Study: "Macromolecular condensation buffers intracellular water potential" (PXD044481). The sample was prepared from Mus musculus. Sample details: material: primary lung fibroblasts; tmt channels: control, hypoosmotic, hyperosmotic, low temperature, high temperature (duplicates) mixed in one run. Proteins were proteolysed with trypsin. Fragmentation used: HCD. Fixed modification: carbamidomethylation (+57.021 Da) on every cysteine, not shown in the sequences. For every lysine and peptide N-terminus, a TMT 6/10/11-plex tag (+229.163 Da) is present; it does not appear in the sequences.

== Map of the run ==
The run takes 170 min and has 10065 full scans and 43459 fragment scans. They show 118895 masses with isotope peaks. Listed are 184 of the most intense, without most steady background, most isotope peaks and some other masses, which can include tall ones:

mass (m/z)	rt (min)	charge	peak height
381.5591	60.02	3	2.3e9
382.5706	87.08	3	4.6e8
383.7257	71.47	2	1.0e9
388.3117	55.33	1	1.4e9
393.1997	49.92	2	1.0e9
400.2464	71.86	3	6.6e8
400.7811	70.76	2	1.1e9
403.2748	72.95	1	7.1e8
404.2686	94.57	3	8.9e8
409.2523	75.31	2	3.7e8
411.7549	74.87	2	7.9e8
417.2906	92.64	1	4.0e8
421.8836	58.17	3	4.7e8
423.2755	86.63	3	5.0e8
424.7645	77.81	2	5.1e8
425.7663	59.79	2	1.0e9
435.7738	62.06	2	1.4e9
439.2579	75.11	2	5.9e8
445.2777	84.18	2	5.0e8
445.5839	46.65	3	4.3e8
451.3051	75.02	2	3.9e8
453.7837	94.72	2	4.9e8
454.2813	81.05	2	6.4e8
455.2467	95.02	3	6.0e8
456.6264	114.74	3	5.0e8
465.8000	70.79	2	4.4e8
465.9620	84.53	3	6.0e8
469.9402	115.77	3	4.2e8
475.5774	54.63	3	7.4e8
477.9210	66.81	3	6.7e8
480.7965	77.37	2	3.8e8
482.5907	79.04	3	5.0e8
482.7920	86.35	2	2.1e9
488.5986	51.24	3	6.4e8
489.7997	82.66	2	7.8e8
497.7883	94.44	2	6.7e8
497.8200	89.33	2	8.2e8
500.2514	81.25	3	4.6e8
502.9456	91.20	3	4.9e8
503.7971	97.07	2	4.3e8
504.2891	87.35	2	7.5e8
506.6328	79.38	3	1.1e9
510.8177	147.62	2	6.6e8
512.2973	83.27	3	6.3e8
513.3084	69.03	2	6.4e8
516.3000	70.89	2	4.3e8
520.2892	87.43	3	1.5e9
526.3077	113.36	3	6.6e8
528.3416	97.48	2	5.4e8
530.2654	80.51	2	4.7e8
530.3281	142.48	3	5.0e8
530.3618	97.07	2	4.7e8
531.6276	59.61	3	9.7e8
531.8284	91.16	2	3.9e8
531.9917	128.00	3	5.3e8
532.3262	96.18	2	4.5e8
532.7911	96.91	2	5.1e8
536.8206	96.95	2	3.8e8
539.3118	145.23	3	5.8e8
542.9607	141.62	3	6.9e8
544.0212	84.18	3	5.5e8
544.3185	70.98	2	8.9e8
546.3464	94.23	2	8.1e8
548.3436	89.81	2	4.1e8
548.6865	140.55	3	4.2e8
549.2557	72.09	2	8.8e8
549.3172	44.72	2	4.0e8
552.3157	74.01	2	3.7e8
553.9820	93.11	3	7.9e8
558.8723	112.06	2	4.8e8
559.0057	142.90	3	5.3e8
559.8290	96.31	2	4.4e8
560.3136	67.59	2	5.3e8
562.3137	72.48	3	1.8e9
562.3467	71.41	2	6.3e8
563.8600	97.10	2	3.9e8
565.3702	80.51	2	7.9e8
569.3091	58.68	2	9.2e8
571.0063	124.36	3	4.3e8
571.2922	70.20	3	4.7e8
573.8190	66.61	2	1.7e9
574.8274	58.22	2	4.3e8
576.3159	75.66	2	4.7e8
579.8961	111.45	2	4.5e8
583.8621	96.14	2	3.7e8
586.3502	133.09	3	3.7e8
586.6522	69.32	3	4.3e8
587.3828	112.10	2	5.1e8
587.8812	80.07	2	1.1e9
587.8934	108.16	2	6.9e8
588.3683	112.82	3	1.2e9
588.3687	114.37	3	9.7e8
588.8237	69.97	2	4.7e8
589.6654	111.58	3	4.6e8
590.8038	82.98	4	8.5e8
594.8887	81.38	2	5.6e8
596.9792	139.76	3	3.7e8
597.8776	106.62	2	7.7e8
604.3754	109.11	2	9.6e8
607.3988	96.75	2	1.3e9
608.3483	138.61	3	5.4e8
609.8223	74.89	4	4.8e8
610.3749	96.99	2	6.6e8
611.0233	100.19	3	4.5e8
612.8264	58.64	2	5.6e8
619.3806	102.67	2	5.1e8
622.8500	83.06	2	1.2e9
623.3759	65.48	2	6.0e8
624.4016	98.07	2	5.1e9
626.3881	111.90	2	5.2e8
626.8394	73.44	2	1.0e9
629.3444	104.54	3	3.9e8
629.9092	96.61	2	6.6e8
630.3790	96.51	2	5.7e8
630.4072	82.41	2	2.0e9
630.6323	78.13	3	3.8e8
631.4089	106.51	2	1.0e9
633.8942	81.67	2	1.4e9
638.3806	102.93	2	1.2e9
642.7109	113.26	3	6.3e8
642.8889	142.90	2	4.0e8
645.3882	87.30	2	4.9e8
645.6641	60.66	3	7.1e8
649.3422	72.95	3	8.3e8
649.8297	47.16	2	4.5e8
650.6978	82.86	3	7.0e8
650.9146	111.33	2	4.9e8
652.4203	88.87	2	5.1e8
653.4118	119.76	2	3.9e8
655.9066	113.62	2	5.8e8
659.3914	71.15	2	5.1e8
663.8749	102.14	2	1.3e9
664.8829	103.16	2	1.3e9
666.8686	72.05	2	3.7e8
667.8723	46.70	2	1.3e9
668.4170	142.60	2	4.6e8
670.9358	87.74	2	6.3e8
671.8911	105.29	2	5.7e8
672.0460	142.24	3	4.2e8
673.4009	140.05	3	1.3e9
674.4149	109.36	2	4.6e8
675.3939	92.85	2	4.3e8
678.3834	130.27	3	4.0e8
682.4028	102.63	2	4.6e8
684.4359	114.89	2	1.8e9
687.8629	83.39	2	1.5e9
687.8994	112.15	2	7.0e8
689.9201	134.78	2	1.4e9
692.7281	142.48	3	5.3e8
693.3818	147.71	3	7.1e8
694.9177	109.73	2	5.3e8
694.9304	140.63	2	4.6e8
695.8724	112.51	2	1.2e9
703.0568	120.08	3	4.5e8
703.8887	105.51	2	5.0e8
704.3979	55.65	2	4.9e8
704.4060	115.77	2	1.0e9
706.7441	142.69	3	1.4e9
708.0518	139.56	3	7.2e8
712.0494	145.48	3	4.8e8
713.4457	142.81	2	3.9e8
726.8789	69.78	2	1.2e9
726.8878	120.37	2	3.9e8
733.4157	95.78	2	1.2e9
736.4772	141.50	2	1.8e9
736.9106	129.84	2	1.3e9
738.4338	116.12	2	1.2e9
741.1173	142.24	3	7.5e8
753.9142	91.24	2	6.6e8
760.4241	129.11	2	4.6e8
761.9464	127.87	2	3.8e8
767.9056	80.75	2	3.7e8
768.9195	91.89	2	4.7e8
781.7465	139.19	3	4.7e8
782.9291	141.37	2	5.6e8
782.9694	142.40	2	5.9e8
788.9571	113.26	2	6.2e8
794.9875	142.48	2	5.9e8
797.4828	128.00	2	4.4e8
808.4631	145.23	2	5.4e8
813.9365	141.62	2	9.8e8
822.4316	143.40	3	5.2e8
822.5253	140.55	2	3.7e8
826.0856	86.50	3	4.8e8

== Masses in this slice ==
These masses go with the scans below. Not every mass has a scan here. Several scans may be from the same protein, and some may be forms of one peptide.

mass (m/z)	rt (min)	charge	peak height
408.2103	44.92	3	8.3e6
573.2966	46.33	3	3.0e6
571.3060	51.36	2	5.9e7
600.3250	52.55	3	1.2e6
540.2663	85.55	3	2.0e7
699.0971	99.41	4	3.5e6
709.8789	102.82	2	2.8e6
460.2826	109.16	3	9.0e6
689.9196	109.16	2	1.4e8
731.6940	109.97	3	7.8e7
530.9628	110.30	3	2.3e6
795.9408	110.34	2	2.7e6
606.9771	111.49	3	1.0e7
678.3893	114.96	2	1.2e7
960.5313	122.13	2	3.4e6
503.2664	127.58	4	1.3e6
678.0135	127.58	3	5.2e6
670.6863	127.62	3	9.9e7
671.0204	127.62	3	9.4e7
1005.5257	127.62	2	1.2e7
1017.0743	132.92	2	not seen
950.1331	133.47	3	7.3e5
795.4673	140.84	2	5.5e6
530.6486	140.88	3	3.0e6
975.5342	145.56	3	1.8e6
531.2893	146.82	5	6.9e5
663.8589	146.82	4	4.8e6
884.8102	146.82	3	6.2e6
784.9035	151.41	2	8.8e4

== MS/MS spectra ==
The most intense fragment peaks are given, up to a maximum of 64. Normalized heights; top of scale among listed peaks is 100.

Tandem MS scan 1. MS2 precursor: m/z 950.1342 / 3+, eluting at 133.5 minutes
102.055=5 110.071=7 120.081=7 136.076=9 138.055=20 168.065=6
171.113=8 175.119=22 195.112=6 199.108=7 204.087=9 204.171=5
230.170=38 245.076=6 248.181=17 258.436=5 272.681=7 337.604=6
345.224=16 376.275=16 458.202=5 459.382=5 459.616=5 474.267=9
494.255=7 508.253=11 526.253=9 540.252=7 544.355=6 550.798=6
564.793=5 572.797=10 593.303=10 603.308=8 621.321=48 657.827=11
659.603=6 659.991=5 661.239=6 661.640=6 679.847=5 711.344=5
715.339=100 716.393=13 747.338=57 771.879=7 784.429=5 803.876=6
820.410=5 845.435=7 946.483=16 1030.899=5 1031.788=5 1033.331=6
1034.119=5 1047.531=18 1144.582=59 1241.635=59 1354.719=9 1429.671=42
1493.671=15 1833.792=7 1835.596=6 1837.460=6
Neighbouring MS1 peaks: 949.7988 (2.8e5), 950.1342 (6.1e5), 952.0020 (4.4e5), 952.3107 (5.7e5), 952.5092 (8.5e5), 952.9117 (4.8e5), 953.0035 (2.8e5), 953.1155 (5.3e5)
Peak identities:
175.12,y(1)
345.22,y(3)
474.27,y(4)
603.31,y(5)
716.39,y(6)
845.44,y(7)
946.48,y(8)
1047.53,y(9)
1144.58,y(10)
572.80,y(10)²⁺
1241.64,y(11)
621.32,y(11)²⁺
1354.72,y(12)
540.25,b(6)²⁺
1493.67,b(10)
747.34,b(10)²⁺
803.88,b(11)²⁺
784.43,b(4)-CH4SO
1429.67,b(10)-CH4SO
544.36,a(2)
171.11,LG internal
195.11,PP internal
199.11,PT internal
245.08,ED internal
526.25,PPTTE internal
102.06,E immonium
230.17,cleaved tag
Rank 1: RWM(ox)EACLGEDLPPTTELEEGLR isolated at M+1 (confidence 95%); RW(ox)MEACLGEDLPPTTELEEGLR isolated at M+1 (confidence 5%)
The fragments leave the site open.

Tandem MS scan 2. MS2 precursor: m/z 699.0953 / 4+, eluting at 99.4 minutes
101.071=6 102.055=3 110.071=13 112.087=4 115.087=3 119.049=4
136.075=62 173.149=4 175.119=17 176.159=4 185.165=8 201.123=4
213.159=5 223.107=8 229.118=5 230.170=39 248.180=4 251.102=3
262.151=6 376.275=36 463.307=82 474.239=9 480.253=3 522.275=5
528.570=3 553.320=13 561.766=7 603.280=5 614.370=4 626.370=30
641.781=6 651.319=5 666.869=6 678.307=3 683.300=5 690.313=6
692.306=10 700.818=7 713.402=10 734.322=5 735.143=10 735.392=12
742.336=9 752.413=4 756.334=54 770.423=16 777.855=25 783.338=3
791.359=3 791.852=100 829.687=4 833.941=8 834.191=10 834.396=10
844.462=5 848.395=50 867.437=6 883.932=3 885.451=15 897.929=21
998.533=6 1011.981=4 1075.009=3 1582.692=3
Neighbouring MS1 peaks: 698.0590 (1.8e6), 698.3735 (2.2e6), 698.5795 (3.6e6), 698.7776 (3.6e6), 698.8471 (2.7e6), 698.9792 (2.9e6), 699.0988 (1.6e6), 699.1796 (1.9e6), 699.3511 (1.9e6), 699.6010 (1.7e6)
Peak identities:
376.28,y(1)
463.31,y(2)
626.37,y(3)
713.40,y(4)
770.42,y(5)
885.45,y(6)
998.53,y(7)
522.28,b(2)
651.32,b(3)
561.77,b(7)²⁺
641.78,b(8)²⁺
692.31,b(9)²⁺
756.33,b(10)²⁺
1582.69,b(11)
791.85,b(11)²⁺
848.40,b(12)²⁺
897.93,b(13)²⁺
1011.98,b(15)²⁺
752.41,y(5)-H2O
867.44,y(6)-H2O
683.30,b(9)-H2O²⁺
783.34,b(11)-NH3²⁺
1075.01,b(17)-H2O²⁺
185.17,IV-CO internal
201.12,LD-CO internal
213.16,IV internal
223.11,SY-CO internal
229.12,LD internal
251.10,SY internal
101.07,Q immonium
102.06,E immonium
112.09,R-NH3 immonium
136.08,Y immonium
230.17,cleaved tag
Rank 1: YEEAERDCTQAIVLDGSYSK isolated at M+1 (confidence 90%)

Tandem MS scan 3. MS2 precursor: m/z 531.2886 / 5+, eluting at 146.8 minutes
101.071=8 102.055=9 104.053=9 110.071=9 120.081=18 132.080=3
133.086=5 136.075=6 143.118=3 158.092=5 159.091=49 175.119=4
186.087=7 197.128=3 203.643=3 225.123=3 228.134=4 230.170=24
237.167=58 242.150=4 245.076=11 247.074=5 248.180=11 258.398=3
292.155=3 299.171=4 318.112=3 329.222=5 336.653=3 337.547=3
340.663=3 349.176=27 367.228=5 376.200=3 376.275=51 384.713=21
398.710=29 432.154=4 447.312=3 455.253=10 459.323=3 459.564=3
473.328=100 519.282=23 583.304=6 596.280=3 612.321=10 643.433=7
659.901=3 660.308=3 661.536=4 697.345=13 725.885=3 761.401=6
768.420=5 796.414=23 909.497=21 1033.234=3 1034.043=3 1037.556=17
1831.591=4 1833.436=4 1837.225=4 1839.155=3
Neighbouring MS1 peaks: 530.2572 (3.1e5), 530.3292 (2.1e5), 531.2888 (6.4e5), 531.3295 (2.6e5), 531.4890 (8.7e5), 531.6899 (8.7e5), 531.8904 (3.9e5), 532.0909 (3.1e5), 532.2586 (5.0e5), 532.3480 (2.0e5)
Peak identities:
376.28,y(1)
473.33,y(2)
237.17,y(2)²⁺
643.43,y(4)
367.23,b(1)
583.30,b(3)
292.16,b(3)²⁺
697.35,b(4)
349.18,b(4)²⁺
796.41,b(5)
398.71,b(5)²⁺
909.50,b(6)
455.25,b(6)²⁺
1037.56,b(7)
519.28,b(7)²⁺
612.32,b(8)²⁺
725.89,b(10)²⁺
761.40,b(11)²⁺
340.66,b(4)-NH3²⁺
768.42,a(5)
158.09,NA-CO internal
186.09,NA internal
228.13,LN internal
242.15,IQ internal
245.08,DE internal
247.07,MD internal
299.17,LNA internal
318.11,AMD internal
432.15,NAMD internal
101.07,Q immonium
102.06,E immonium
104.05,M immonium
110.07,H immonium
159.09,W immonium
230.17,cleaved tag
Rank 1: HTDNVIQWLNAMDEIGLPK (confidence 99%)

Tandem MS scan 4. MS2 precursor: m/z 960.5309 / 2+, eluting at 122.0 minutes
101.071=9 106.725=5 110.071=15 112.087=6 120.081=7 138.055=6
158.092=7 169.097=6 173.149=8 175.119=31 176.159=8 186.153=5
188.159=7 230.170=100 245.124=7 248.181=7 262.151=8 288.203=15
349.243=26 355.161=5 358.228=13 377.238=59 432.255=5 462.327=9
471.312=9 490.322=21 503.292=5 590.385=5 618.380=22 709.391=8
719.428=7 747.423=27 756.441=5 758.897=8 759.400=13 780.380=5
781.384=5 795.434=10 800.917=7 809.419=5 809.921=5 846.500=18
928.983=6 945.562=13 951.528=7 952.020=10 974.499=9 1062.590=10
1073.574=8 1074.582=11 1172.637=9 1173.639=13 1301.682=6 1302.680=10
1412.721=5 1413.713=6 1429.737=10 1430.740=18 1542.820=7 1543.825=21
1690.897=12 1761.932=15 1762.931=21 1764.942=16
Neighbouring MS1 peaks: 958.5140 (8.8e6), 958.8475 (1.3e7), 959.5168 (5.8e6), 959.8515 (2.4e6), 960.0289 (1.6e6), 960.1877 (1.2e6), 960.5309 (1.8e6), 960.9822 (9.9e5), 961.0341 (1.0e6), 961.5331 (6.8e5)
Peak identities: none made
Rank 1: no confident match

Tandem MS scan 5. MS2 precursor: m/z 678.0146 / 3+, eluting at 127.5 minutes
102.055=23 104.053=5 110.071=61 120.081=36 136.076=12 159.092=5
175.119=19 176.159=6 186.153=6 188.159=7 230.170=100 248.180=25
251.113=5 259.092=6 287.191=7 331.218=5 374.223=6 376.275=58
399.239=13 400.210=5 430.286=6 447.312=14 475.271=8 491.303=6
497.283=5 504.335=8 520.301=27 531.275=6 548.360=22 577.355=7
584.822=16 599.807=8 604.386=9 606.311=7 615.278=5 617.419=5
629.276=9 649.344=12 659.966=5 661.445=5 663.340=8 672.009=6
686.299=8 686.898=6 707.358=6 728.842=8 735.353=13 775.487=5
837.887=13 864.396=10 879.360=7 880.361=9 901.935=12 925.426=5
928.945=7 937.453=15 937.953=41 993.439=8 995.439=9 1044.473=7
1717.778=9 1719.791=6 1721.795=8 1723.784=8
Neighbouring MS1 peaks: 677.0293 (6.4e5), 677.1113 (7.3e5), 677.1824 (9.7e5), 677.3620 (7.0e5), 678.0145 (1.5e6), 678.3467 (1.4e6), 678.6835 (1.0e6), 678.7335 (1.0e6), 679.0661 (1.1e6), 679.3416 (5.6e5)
Peak identities:
376.28,y(1)
447.31,y(2)
548.36,y(3)
661.45,y(4)
775.49,y(5)
520.30,y(7)²⁺
584.82,y(8)²⁺
649.34,y(9)²⁺
287.19,b(1)
374.22,b(2)
475.27,b(3)
606.31,b(4)
735.35,b(5)
864.40,b(6)
993.44,b(7)
430.29,y(2)-NH3
707.36,a(5)
672.01,p-H2O³⁺
102.06,E immonium
104.05,M immonium
230.17,cleaved tag
Rank 1: GSTMEEELENITAK + a sodium ion in place of a proton (+21.982 Da) (site open) (confidence 90%)

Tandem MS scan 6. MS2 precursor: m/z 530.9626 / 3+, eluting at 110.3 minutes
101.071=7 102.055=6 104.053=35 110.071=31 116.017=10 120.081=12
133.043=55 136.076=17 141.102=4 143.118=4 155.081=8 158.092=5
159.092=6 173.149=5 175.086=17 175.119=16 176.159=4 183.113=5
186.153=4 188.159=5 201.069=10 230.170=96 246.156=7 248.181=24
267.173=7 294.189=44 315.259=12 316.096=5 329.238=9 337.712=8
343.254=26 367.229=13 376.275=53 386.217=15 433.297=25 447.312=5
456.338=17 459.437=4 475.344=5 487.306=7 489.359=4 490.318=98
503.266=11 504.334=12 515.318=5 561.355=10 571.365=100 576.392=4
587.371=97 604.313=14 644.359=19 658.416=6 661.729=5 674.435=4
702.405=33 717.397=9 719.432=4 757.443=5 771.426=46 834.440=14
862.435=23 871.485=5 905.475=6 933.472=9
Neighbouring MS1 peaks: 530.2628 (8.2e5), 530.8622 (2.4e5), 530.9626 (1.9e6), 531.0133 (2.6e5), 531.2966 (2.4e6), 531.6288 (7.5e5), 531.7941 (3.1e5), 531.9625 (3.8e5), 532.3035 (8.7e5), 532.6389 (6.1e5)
Peak identities:
376.28,y(1)
433.30,y(2)
490.32,y(3)
587.37,y(4)
294.19,y(4)²⁺
343.25,b(1)
456.34,b(2)
571.37,b(3)
702.41,b(4)
862.44,b(5)
933.47,b(6)
315.26,a(1)
834.44,a(5)
905.48,a(6)
155.08,PG internal
104.05,M immonium
133.04,C(cam) immonium
230.17,cleaved tag
Rank 1: ILDMCAAPGGK (confidence 99%)

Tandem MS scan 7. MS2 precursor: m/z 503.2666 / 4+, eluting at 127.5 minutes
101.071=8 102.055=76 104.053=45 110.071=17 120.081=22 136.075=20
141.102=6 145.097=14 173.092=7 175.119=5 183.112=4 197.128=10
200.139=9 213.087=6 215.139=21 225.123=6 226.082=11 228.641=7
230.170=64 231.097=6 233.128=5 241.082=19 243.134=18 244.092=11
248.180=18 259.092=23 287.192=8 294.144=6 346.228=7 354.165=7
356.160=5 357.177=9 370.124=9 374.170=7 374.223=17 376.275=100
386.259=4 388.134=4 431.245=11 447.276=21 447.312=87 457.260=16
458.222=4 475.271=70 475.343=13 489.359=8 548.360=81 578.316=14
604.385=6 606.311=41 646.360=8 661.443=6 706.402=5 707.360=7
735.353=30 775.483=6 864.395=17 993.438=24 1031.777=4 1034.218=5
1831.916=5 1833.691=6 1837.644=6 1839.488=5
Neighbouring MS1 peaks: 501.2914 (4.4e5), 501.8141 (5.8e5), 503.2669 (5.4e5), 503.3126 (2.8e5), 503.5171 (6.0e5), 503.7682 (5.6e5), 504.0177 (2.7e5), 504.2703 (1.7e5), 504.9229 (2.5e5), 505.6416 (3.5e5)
Relative to scan 5, the neutral mass is about 21.98 Da lighter. Shared peaks include that scan's b(5), b(6), b(7), y(1), y(2), y(3), y(4) and y(5).
Peak identities:
376.28,y(1)
447.31,y(2)
548.36,y(3)
661.44,y(4)
775.48,y(5)
287.19,b(1)
374.22,b(2)
475.27,b(3)
606.31,b(4)
735.35,b(5)
864.40,b(6)
993.44,b(7)
457.26,b(3)-H2O
346.23,a(2)
447.28,a(3)
578.32,a(4)
707.36,a(5)
145.10,TA-CO internal
173.09,TA internal
197.13,IT-H2O internal
215.14,IT internal
225.12,EL-H2O internal
226.08,EN-H2O internal
231.10,EE-CO internal
241.08,EE-H2O internal
243.13,EL internal
244.09,EN internal
259.09,EE internal
357.18,LEN internal
370.12,EEE-H2O internal
388.13,EEE internal
458.22,ENIT internal
102.06,E immonium
104.05,M immonium
230.17,cleaved tag
Rank 1: GSTMEEELENITAK (confidence 99%)

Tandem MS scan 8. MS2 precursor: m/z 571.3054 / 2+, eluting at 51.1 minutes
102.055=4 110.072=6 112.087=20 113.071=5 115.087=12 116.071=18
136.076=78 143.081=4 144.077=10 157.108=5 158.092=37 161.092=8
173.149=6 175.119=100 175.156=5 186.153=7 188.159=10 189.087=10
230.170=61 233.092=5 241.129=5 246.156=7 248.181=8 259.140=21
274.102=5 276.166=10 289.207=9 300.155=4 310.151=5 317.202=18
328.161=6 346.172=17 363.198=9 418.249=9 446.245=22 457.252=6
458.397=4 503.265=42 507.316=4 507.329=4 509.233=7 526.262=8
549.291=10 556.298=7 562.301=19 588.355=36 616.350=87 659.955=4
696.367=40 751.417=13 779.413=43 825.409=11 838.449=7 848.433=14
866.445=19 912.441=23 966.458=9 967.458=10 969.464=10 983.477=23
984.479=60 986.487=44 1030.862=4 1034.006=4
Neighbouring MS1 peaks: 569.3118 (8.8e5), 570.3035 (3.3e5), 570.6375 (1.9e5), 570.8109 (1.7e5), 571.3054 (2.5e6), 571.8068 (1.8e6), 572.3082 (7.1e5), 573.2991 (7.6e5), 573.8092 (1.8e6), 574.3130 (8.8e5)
Peak identities:
175.12,y(1)
276.17,y(2)
363.20,y(3)
526.26,y(4)
696.37,y(6)
825.41,y(7)
317.20,b(1)
446.25,b(2)
503.27,b(3)
616.35,b(4)
779.41,b(5)
866.45,b(6)
157.11,y(1)-H2O
158.09,y(1)-NH3
259.14,y(2)-NH3
346.17,y(3)-NH3
509.23,y(4)-NH3
848.43,b(6)-H2O
289.21,a(1)
418.25,a(2)
588.36,a(4)
751.42,a(5)
838.45,a(6)
562.30,p-H2O²⁺
161.09,ST-CO internal
189.09,ST internal
300.16,EGL internal
102.06,E immonium
112.09,R-NH3 immonium
136.08,Y immonium
230.17,cleaved tag
Rank 1: SEGLYSTR (confidence 99%)

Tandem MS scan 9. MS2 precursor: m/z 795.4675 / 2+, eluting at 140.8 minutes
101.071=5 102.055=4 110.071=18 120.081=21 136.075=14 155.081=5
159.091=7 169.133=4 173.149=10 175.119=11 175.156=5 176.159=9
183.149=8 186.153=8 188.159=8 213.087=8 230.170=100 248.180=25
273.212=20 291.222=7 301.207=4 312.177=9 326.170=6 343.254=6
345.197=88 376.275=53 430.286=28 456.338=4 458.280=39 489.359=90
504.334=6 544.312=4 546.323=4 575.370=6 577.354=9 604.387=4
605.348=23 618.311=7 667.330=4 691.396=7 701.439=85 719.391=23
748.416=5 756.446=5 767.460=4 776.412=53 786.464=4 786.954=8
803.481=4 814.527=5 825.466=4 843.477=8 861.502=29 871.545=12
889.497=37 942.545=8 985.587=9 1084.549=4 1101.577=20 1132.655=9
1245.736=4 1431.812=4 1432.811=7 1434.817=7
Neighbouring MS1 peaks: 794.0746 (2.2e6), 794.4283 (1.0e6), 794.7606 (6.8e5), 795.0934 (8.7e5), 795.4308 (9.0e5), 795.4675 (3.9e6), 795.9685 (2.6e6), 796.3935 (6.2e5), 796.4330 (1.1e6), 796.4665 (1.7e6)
Peak identities:
376.28,y(1)
489.36,y(2)
604.39,y(3)
701.44,y(4)
814.53,y(5)
871.55,y(6)
985.59,y(7)
1132.66,y(8)
1245.74,y(9)
345.20,b(1)
458.28,b(2)
605.35,b(3)
719.39,b(4)
776.41,b(5)
889.50,b(6)
1101.58,b(8)
1084.55,b(8)-NH3
430.29,a(2)
577.35,a(3)
691.40,a(4)
748.42,a(5)
861.50,a(6)
786.46,p-H2O²⁺
786.95,p-NH3²⁺
213.09,PD internal
326.17,LPD internal
120.08,F immonium
230.17,cleaved tag
Rank 1: DIFNGLPDLK (confidence 99%)

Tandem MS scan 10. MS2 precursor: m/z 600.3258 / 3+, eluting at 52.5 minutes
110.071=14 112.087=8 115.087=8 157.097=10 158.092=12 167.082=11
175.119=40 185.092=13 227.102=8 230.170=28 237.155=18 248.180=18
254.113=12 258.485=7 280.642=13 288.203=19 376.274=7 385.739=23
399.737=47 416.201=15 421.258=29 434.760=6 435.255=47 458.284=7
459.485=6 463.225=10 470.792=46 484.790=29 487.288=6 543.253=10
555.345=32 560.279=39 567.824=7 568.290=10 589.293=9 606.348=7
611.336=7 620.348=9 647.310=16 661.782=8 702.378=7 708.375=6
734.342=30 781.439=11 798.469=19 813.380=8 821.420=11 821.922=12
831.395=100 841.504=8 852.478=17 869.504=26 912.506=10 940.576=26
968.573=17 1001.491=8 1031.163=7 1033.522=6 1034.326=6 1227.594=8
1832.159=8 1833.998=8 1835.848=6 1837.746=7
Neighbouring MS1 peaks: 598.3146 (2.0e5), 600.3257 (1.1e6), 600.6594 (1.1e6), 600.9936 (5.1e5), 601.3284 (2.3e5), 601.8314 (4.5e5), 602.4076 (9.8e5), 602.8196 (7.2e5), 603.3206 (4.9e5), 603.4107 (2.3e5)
Peak identities:
175.12,y(1)
463.23,y(5)
560.28,y(6)
280.64,y(6)²⁺
647.31,y(7)
734.34,y(8)
831.40,y(9)
416.20,y(9)²⁺
1001.49,y(11)
1227.59,y(13)
237.16,b(2)²⁺
798.47,b(5)
399.74,b(5)²⁺
869.50,b(6)
435.26,b(6)²⁺
968.57,b(7)
484.79,b(7)²⁺
620.35,b(10)²⁺
158.09,y(1)-NH3
543.25,y(6)-NH3
813.38,y(9)-H2O
555.35,b(3)-NH3
781.44,b(5)-NH3
852.48,b(6)-NH3
567.82,b(9)-H2O²⁺
841.50,a(6)
940.58,a(7)
157.10,PS-CO internal
167.08,PS-H2O internal
185.09,PS internal
227.10,PE internal
112.09,R-NH3 immonium
230.17,cleaved tag
Rank 1: SRVPEAVPSSPGSGSR (confidence 99%)

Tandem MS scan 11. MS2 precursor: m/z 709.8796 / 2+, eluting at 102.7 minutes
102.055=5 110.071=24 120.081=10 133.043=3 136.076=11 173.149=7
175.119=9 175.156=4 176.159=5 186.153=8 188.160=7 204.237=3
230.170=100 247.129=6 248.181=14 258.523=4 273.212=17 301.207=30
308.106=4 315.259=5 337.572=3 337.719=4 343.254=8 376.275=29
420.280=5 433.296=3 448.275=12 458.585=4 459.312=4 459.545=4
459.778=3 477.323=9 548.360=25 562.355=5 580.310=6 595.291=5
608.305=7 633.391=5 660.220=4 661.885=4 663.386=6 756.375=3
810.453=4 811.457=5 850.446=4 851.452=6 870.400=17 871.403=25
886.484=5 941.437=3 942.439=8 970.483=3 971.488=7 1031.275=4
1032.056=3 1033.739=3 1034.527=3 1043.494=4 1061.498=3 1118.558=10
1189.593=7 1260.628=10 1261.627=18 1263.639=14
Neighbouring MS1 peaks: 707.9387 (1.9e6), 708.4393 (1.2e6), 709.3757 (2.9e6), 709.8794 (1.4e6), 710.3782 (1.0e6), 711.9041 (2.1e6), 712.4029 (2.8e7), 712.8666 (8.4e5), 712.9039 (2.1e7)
Peak identities:
376.28,y(1)
477.32,y(2)
548.36,y(3)
663.39,y(4)
810.45,y(5)
970.48,y(6)
301.21,b(1)
448.28,b(2)
608.31,b(3)
870.40,b(5)
941.44,b(6)
459.31,y(2)-H2O
273.21,a(1)
420.28,a(2)
580.31,a(3)
120.08,F immonium
133.04,C(cam) immonium
230.17,cleaved tag
811.46,y(5) 13C
871.40,b(5) 13C
942.44,b(6) 13C
971.49,y(6) 13C
Rank 1: AFCFDATK isolated at M+1 (confidence 99%)

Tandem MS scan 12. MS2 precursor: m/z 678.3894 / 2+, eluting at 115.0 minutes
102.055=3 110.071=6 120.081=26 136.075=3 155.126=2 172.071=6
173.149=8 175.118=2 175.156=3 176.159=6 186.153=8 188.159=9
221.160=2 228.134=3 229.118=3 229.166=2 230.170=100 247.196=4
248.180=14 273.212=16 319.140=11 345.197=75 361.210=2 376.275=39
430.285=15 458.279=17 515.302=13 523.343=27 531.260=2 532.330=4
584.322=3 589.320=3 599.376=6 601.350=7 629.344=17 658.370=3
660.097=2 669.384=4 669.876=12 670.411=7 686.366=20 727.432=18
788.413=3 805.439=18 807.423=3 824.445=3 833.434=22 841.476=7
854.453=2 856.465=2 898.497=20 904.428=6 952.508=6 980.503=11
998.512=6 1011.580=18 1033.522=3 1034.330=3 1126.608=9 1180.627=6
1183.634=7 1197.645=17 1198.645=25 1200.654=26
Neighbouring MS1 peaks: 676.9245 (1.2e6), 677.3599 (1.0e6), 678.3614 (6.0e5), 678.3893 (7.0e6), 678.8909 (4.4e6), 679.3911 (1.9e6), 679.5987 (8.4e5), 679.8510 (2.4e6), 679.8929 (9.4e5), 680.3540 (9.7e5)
Peak identities:
376.28,y(1)
523.34,y(2)
670.41,y(3)
727.43,y(4)
841.48,y(5)
898.50,y(6)
1011.58,y(7)
345.20,b(1)
458.28,b(2)
515.30,b(3)
629.34,b(4)
686.37,b(5)
833.43,b(6)
980.50,b(7)
824.45,y(5)-NH3
430.29,a(2)
601.35,a(4)
658.37,a(5)
805.44,a(6)
952.51,a(7)
669.38,p-H2O²⁺
669.88,p-NH3²⁺
172.07,GN internal
319.14,NGF internal
120.08,F immonium
230.17,cleaved tag
Rank 1: DLGNGFFK (confidence 99%)

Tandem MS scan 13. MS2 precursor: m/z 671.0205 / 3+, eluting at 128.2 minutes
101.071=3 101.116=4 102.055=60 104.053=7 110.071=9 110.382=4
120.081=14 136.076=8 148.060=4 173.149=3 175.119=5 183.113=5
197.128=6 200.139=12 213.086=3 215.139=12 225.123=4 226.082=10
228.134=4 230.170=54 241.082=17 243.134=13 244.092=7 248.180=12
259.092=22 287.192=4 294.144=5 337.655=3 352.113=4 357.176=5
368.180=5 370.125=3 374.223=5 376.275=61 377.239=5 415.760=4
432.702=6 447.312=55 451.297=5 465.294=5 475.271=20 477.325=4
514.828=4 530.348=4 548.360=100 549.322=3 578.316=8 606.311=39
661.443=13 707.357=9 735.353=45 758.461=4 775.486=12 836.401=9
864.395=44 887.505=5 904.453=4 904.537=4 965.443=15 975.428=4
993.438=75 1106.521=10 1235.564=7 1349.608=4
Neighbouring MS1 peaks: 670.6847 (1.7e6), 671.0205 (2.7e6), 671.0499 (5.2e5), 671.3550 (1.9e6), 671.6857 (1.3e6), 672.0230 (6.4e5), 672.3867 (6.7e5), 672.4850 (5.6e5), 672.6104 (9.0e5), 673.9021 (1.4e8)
Peak identities:
376.28,y(1)
447.31,y(2)
548.36,y(3)
661.44,y(4)
775.49,y(5)
904.54,y(6)
287.19,b(1)
374.22,b(2)
475.27,b(3)
606.31,b(4)
735.35,b(5)
864.40,b(6)
993.44,b(7)
1106.52,b(8)
1235.56,b(9)
1349.61,b(10)
530.35,y(3)-H2O
758.46,y(5)-NH3
887.51,y(6)-NH3
975.43,b(7)-H2O
578.32,a(4)
707.36,a(5)
836.40,a(6)
965.44,a(7)
197.13,IT-H2O internal
200.14,NI-CO internal
215.14,IT internal
225.12,EL-H2O internal
226.08,EN-H2O internal
228.13,NI internal
241.08,EE-H2O internal
243.13,EL internal
244.09,EN internal
259.09,EE internal
357.18,LEN internal
102.06,E immonium
104.05,M immonium
230.17,cleaved tag
Rank 1: GSTMEEELENITAK isolated at M+1 (confidence 99%)

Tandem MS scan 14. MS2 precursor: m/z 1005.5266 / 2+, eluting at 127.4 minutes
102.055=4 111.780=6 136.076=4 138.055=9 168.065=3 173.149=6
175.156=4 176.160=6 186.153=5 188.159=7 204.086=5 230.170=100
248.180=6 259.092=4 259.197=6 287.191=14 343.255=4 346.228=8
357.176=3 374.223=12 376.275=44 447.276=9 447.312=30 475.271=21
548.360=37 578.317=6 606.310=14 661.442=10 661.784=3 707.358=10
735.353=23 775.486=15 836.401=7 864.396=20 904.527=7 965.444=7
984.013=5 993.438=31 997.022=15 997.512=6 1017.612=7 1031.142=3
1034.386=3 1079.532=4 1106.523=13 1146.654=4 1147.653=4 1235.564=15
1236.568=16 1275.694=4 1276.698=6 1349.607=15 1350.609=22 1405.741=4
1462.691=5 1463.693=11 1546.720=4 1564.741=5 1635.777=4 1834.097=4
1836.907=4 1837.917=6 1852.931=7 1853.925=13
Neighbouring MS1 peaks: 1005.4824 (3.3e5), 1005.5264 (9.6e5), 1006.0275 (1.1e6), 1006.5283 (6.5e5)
Same neutral mass as scan 7, in a different charge state and at about the same time. Recurring here: that scan's b(5), b(6), b(7), y(1), y(2), y(3), y(4) and y(5).
Peak identities:
376.28,y(1)
447.31,y(2)
548.36,y(3)
661.44,y(4)
775.49,y(5)
904.53,y(6)
1017.61,y(7)
1146.65,y(8)
1275.69,y(9)
287.19,b(1)
374.22,b(2)
475.27,b(3)
606.31,b(4)
735.35,b(5)
864.40,b(6)
993.44,b(7)
1106.52,b(8)
1235.56,b(9)
1349.61,b(10)
1462.69,b(11)
1546.72,b(12)-NH3
259.20,a(1)
346.23,a(2)
447.28,a(3)
578.32,a(4)
707.36,a(5)
836.40,a(6)
965.44,a(7)
259.09,EE internal
357.18,LEN internal
102.06,E immonium
230.17,cleaved tag
1147.65,y(8) 13C
1236.57,b(9) 13C
1350.61,b(10) 13C
Rank 1: GSTMEEELENITAK (confidence 99%)

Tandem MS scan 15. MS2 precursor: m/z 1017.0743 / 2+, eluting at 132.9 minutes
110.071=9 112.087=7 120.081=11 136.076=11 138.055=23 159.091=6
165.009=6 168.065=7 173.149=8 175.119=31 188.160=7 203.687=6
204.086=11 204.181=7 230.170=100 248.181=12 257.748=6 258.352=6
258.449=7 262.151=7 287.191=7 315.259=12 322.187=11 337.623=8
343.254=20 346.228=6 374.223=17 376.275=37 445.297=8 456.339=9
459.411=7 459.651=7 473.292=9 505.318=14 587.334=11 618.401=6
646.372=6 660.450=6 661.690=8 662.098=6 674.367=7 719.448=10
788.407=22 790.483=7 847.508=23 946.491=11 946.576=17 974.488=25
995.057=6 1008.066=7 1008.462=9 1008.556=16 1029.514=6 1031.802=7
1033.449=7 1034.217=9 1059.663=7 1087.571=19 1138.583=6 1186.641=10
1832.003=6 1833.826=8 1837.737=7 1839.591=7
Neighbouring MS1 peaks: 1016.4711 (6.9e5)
Peak identities:
376.28,y(1)
505.32,y(2)
618.40,y(3)
719.45,y(4)
790.48,y(5)
847.51,y(6)
946.58,y(7)
1059.66,y(8)
287.19,b(1)
374.22,b(2)
473.29,b(3)
587.33,b(4)
674.37,b(5)
788.41,b(6)
974.49,b(7)
1087.57,b(8)
1186.64,b(9)
346.23,a(2)
445.30,a(3)
646.37,a(5)
946.49,a(7)
1008.07,p-H2O²⁺
1008.56,p-NH3²⁺
159.09,W immonium
230.17,cleaved tag
Rank 1: GSVNSNWIVGATLEK (confidence 99%)

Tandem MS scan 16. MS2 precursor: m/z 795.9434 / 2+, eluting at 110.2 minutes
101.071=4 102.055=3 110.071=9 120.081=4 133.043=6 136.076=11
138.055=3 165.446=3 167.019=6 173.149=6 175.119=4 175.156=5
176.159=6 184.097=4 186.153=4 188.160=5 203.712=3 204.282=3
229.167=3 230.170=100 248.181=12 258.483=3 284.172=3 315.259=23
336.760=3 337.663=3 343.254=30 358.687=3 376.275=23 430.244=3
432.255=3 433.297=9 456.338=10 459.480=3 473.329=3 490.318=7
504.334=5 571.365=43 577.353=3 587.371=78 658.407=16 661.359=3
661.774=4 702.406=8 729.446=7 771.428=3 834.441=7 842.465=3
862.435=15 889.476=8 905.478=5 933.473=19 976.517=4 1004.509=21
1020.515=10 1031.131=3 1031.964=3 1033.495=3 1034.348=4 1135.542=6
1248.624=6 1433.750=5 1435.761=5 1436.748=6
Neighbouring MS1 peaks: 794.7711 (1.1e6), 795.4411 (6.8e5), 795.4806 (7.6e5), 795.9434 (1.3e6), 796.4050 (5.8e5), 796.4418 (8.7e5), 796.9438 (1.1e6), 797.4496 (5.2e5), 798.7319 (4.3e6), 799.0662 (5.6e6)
The same neutral mass as scan 6, in a different charge state and at about the same time. The peaks in common include scan 6's b(3), b(4), b(5), b(6), y(1), y(2), y(3) and y(4).
Peak identities:
376.28,y(1)
433.30,y(2)
490.32,y(3)
587.37,y(4)
658.41,y(5)
729.45,y(6)
889.48,y(7)
1020.52,y(8)
1135.54,y(9)
1248.62,y(10)
343.25,b(1)
456.34,b(2)
571.37,b(3)
702.41,b(4)
862.44,b(5)
933.47,b(6)
1004.51,b(7)
315.26,a(1)
834.44,a(5)
905.48,a(6)
976.52,a(7)
133.04,C(cam) immonium
230.17,cleaved tag
Rank 1: ILDMCAAPGGK (confidence 99%)

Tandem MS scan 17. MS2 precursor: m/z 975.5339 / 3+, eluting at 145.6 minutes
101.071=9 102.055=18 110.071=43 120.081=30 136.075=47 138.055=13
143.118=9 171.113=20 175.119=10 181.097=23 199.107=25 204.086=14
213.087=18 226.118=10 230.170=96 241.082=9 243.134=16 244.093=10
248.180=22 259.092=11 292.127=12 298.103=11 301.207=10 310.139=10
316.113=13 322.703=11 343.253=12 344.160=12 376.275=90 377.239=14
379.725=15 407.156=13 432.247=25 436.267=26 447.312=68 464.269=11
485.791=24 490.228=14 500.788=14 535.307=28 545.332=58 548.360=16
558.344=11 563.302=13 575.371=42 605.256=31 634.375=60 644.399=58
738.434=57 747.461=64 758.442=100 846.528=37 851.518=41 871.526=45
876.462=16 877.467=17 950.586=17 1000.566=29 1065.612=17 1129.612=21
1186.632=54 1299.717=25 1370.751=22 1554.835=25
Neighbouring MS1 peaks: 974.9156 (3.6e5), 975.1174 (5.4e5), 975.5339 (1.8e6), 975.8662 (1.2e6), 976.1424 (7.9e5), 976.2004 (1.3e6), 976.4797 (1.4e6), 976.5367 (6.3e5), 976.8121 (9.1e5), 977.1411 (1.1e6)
Peak identities:
376.28,y(1)
447.31,y(2)
575.37,y(3)
738.43,y(4)
851.52,y(5)
950.59,y(6)
1065.61,y(7)
1554.84,y(11)
301.21,b(1)
432.25,b(2)
545.33,b(3)
644.40,b(4)
758.44,b(5)
871.53,b(6)
1000.57,b(7)
1129.61,b(8)
1186.63,b(9)
1299.72,b(10)
1370.75,b(11)
558.34,y(3)-NH3
143.12,GL-CO internal
171.11,GL internal
181.10,PT-H2O internal
199.11,PT internal
241.08,EE-H2O internal
243.13,LE internal
244.09,QD internal
259.09,EE internal
292.13,YQ internal
298.10,EEG-H2O internal
316.11,EEG internal
407.16,YQD internal
490.23,PTYQ internal
605.26,PTYQD internal
101.07,Q immonium
102.06,E immonium
136.08,Y immonium
230.17,cleaved tag
Rank 1: AMLVNLEEGLAPTYQDVLYQAK (confidence 99%)

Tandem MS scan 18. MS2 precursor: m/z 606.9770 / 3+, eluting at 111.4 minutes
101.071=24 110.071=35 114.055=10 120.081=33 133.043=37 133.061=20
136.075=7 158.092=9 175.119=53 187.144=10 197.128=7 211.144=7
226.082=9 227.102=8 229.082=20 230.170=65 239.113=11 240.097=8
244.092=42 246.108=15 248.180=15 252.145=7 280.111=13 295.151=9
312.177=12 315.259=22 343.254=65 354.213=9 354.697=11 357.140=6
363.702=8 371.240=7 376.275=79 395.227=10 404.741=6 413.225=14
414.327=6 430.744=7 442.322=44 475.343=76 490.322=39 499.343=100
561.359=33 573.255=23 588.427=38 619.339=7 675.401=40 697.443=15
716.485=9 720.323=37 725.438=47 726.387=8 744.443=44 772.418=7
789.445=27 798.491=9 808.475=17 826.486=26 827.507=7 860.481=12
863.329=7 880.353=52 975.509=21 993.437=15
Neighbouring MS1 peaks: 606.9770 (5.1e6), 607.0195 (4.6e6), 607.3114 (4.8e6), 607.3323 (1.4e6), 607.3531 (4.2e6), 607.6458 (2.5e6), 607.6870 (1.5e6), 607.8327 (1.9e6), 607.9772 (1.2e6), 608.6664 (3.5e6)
Peak identities:
175.12,y(1)
312.18,y(2)
413.23,y(3)
573.26,y(4)
720.32,y(5)
880.35,y(6)
993.44,y(7)
343.25,b(1)
442.32,b(2)
499.34,b(3)
725.44,b(5)
826.49,b(6)
158.09,y(1)-NH3
295.15,y(2)-NH3
863.33,y(6)-NH3
808.48,b(6)-H2O
315.26,a(1)
414.33,a(2)
697.44,a(5)
798.49,a(6)
227.10,PE internal
239.11,TH internal
110.07,H immonium
120.08,F immonium
133.04,C(cam) immonium
230.17,cleaved tag
Rank 1: LVGPETLCFCTHR (confidence 99%)

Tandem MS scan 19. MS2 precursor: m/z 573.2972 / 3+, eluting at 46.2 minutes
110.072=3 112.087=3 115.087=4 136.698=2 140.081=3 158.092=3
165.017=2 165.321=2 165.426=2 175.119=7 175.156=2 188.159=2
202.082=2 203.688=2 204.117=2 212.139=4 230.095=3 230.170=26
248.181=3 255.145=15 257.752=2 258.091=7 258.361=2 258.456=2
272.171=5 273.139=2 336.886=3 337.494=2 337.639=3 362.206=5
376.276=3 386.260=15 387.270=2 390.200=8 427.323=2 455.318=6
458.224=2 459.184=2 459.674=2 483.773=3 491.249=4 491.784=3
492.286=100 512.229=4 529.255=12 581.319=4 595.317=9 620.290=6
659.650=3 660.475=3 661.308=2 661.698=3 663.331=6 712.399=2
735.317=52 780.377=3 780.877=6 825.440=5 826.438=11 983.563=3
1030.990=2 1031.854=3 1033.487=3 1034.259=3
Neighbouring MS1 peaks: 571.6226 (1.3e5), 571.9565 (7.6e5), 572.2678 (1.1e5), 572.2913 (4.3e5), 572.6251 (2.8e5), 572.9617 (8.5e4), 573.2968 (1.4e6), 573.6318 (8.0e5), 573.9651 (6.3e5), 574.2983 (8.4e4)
Peak identities:
175.12,y(1)
272.17,y(2)
529.26,y(4)
983.56,y(6)
492.29,y(6)²⁺
390.20,b(1)
491.25,b(2)
620.29,b(3)
735.32,b(4)
595.32,b(6)²⁺
158.09,y(1)-NH3
255.15,y(2)-NH3
512.23,y(4)-NH3
483.77,y(6)-NH3²⁺
362.21,a(1)
230.10,PC-CO internal
258.09,PC internal
427.32,PK-CO internal
455.32,PK internal
712.40,PKPC internal
112.09,R-NH3 immonium
230.17,cleaved tag
Rank 1: CTEDPKPCPR (confidence 99%)

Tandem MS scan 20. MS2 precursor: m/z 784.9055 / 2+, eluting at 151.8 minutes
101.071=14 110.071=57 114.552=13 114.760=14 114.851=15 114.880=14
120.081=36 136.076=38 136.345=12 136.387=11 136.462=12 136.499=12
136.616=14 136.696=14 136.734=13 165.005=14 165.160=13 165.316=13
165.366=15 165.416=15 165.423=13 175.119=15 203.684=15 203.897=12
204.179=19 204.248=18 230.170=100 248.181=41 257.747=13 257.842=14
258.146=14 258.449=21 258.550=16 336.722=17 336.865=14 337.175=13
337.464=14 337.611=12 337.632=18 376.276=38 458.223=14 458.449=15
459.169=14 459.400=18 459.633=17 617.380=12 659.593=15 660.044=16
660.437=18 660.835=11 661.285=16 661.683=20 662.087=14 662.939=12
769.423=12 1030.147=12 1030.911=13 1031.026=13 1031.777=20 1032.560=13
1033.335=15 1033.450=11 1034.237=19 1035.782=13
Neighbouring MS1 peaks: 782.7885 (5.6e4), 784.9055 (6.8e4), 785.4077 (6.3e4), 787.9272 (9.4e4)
Peak identities: none made
Rank 1: no confident match

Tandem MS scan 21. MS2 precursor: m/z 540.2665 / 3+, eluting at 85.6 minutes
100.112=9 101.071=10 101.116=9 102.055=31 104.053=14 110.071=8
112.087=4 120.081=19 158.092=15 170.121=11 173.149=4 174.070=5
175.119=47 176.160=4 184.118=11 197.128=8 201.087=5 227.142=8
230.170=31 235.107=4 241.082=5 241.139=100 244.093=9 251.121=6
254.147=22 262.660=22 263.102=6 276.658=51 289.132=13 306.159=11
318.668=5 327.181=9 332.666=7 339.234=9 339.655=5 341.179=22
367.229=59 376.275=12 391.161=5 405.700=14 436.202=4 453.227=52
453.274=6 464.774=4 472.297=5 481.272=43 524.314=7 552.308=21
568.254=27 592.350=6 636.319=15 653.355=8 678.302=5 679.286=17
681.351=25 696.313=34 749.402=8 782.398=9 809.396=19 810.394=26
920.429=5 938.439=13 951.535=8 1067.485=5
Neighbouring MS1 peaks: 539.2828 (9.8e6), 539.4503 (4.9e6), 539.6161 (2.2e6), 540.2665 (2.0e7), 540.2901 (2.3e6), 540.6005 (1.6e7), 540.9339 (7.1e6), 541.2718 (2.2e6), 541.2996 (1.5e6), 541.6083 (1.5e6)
Peak identities:
175.12,y(1)
306.16,y(2)
453.23,y(3)
568.25,y(4)
696.31,y(5)
809.40,y(6)
938.44,y(7)
1067.49,y(8)
367.23,b(1)
184.12,b(1)²⁺
481.27,b(2)
241.14,b(2)²⁺
552.31,b(3)
276.66,b(3)²⁺
681.35,b(4)
341.18,b(4)²⁺
810.39,b(5)
405.70,b(5)²⁺
158.09,y(1)-NH3
289.13,y(2)-NH3
436.20,y(3)-NH3
678.30,y(5)-H2O
679.29,y(5)-NH3
339.66,y(5)-H2O²⁺
920.43,y(7)-H2O
332.67,b(4)-NH3²⁺
339.23,a(1)
453.27,a(2)
524.31,a(3)
653.36,a(4)
782.40,a(5)
201.09,AE internal
235.11,DF-CO internal
244.09,QD internal
263.10,DF internal
391.16,QDF internal
101.07,Q immonium
102.06,E immonium
104.05,M immonium
110.07,H immonium
112.09,R-NH3 immonium
120.08,F immonium
230.17,cleaved tag
Rank 1: HNAEELQDFMR (confidence 99%)

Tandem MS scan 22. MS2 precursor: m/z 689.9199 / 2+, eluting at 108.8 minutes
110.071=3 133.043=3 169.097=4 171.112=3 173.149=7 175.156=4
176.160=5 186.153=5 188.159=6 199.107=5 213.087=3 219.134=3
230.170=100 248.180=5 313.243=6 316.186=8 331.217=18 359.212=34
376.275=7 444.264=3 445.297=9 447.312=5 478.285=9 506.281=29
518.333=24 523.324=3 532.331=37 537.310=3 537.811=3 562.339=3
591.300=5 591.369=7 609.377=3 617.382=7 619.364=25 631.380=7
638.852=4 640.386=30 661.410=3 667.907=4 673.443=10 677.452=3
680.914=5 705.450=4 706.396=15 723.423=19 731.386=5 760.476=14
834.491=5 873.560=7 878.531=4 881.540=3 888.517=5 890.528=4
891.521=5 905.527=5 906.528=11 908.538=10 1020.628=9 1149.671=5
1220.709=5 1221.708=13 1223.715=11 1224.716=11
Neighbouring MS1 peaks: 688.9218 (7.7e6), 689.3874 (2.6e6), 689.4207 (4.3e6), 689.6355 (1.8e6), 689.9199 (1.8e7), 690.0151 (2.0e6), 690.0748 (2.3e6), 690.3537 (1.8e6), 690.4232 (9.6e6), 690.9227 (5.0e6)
Peak identities:
219.13,y(2)
316.19,y(3)
673.44,y(4)
760.48,y(5)
873.56,y(6)
1020.63,y(7)
359.21,b(1)
506.28,b(2)
619.36,b(3)
706.40,b(4)
532.33,b(5)²⁺
631.38,b(7)²⁺
523.32,b(5)-H2O²⁺
331.22,a(1)
478.29,a(2)
591.37,a(3)
680.91,p-H2O²⁺
705.45,FLSK internal
230.17,cleaved tag
Rank 1: EFLSKPTV (confidence 99%)

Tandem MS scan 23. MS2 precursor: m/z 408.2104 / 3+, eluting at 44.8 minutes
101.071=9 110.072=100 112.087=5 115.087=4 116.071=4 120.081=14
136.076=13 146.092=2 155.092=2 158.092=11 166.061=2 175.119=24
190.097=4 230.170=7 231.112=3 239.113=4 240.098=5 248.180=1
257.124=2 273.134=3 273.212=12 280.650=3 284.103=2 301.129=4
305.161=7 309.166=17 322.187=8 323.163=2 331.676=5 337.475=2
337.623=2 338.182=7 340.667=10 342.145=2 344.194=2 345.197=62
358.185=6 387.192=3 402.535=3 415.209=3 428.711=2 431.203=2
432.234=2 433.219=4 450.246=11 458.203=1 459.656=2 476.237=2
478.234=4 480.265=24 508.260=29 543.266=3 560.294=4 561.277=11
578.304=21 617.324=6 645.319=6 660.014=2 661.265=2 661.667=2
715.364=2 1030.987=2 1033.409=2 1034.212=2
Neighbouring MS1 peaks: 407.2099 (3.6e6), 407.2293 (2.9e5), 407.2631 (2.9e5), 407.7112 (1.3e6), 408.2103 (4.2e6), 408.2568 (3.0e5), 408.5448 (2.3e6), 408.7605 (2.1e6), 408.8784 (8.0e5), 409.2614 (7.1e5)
Peak identities:
175.12,y(1)
322.19,y(2)
450.25,y(3)
578.30,y(4)
715.36,y(5)
358.19,y(5)²⁺
345.20,b(1)
508.26,b(2)
645.32,b(3)
323.16,b(3)²⁺
387.19,b(4)²⁺
158.09,y(1)-NH3
305.16,y(2)-NH3
432.23,y(3)-H2O
433.22,y(3)-NH3
560.29,y(4)-H2O
561.28,y(4)-NH3
431.20,y(6)-NH3²⁺
480.27,a(2)
617.32,a(3)
402.54,p-NH3³⁺
257.12,QQ internal
273.13,YH-CO internal
301.13,YH internal
101.07,Q immonium
110.07,H immonium
112.09,R-NH3 immonium
120.08,F immonium
136.08,Y immonium
230.17,cleaved tag
Rank 1: DYHQQFR (confidence 99%)

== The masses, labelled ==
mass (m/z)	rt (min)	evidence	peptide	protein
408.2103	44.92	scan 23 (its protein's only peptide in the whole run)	DYHQQFR	Cog4 (rests on one peptide)
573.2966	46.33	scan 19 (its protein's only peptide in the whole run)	CTEDPKPCPR	Wwc2 (rests on one peptide)
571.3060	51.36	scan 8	SEGLYSTR	Pla2g4a
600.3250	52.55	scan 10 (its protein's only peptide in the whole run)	SRVPEAVPSSPGSGSR	Crybg1 (rests on one peptide)
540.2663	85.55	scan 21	HNAEELQDFMR	Rpap3
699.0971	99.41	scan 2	YEEAERDCTQAIVLDGSYSK isolated at M+1	Rpap3
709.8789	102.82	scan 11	AFCFDATK isolated at M+1	Nsun6
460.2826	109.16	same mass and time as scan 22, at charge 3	EFLSKPTV	Pla2g4a
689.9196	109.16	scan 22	EFLSKPTV	Pla2g4a
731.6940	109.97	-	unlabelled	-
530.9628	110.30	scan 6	ILDMCAAPGGK	Nsun6
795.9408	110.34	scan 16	ILDMCAAPGGK	Nsun6
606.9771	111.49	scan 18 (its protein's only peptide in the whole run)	LVGPETLCFCTHR	Fam221a (rests on one peptide)
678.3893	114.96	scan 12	DLGNGFFK	Rpap3
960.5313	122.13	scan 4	unlabelled	-
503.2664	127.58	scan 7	GSTMEEELENITAK	Pla2g4a
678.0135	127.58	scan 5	GSTMEEELENITAK plus a sodium ion in place of a proton (+21.982 Da), site not determined	Pla2g4a
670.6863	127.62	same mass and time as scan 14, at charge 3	GSTMEEELENITAK	Pla2g4a
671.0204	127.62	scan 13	GSTMEEELENITAK isolated at M+1	Pla2g4a
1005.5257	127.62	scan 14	GSTMEEELENITAK	Pla2g4a
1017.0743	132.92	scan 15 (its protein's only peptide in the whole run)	GSVNSNWIVGATLEK	Tomm40 (rests on one peptide)
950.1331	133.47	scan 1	RWM(ox)EACLGEDLPPTTELEEGLR isolated at M+1 (site uncertain)	Iqgap1
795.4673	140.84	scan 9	DIFNGLPDLK	Nsun6
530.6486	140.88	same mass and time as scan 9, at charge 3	DIFNGLPDLK	Nsun6
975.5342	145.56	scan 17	AMLVNLEEGLAPTYQDVLYQAK	Iqgap1
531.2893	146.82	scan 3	HTDNVIQWLNAMDEIGLPK	Iqgap1
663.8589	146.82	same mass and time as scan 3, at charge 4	HTDNVIQWLNAMDEIGLPK	Iqgap1
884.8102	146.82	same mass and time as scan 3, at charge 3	HTDNVIQWLNAMDEIGLPK	Iqgap1
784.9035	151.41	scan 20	unlabelled	-

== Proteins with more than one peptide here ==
- Scans 1, 3 and 17: 3 peptides of Ras GTPase-activating-like protein IQGAP1 (Iqgap1, Q9JKF1). These scans cover residues 52-73, 112-130 and 245-266 of its 1657 residues.
- Scans 2, 12 and 21: 3 peptides of RNA polymerase II-associated protein 3 (Rpap3, Q9D706). These scans cover residues 16-26, 289-296 and 334-353 of its 660 residues.
- Scans 5, 7, 8, 13, 14 and 22: 3 peptides of Cytosolic phospholipase A2 (Pla2g4a, P47713). These scans cover residues 178-185, 414-427 and 741-748 of its 748 residues.
- Scans 6, 9, 11 and 16: 3 peptides of tRNA (cytosine(72)-C(5))-methyltransferase NSUN6 (Nsun6, Q7TS68). These scans cover residues 183-192, 238-248 and 289-296 of its 476 residues.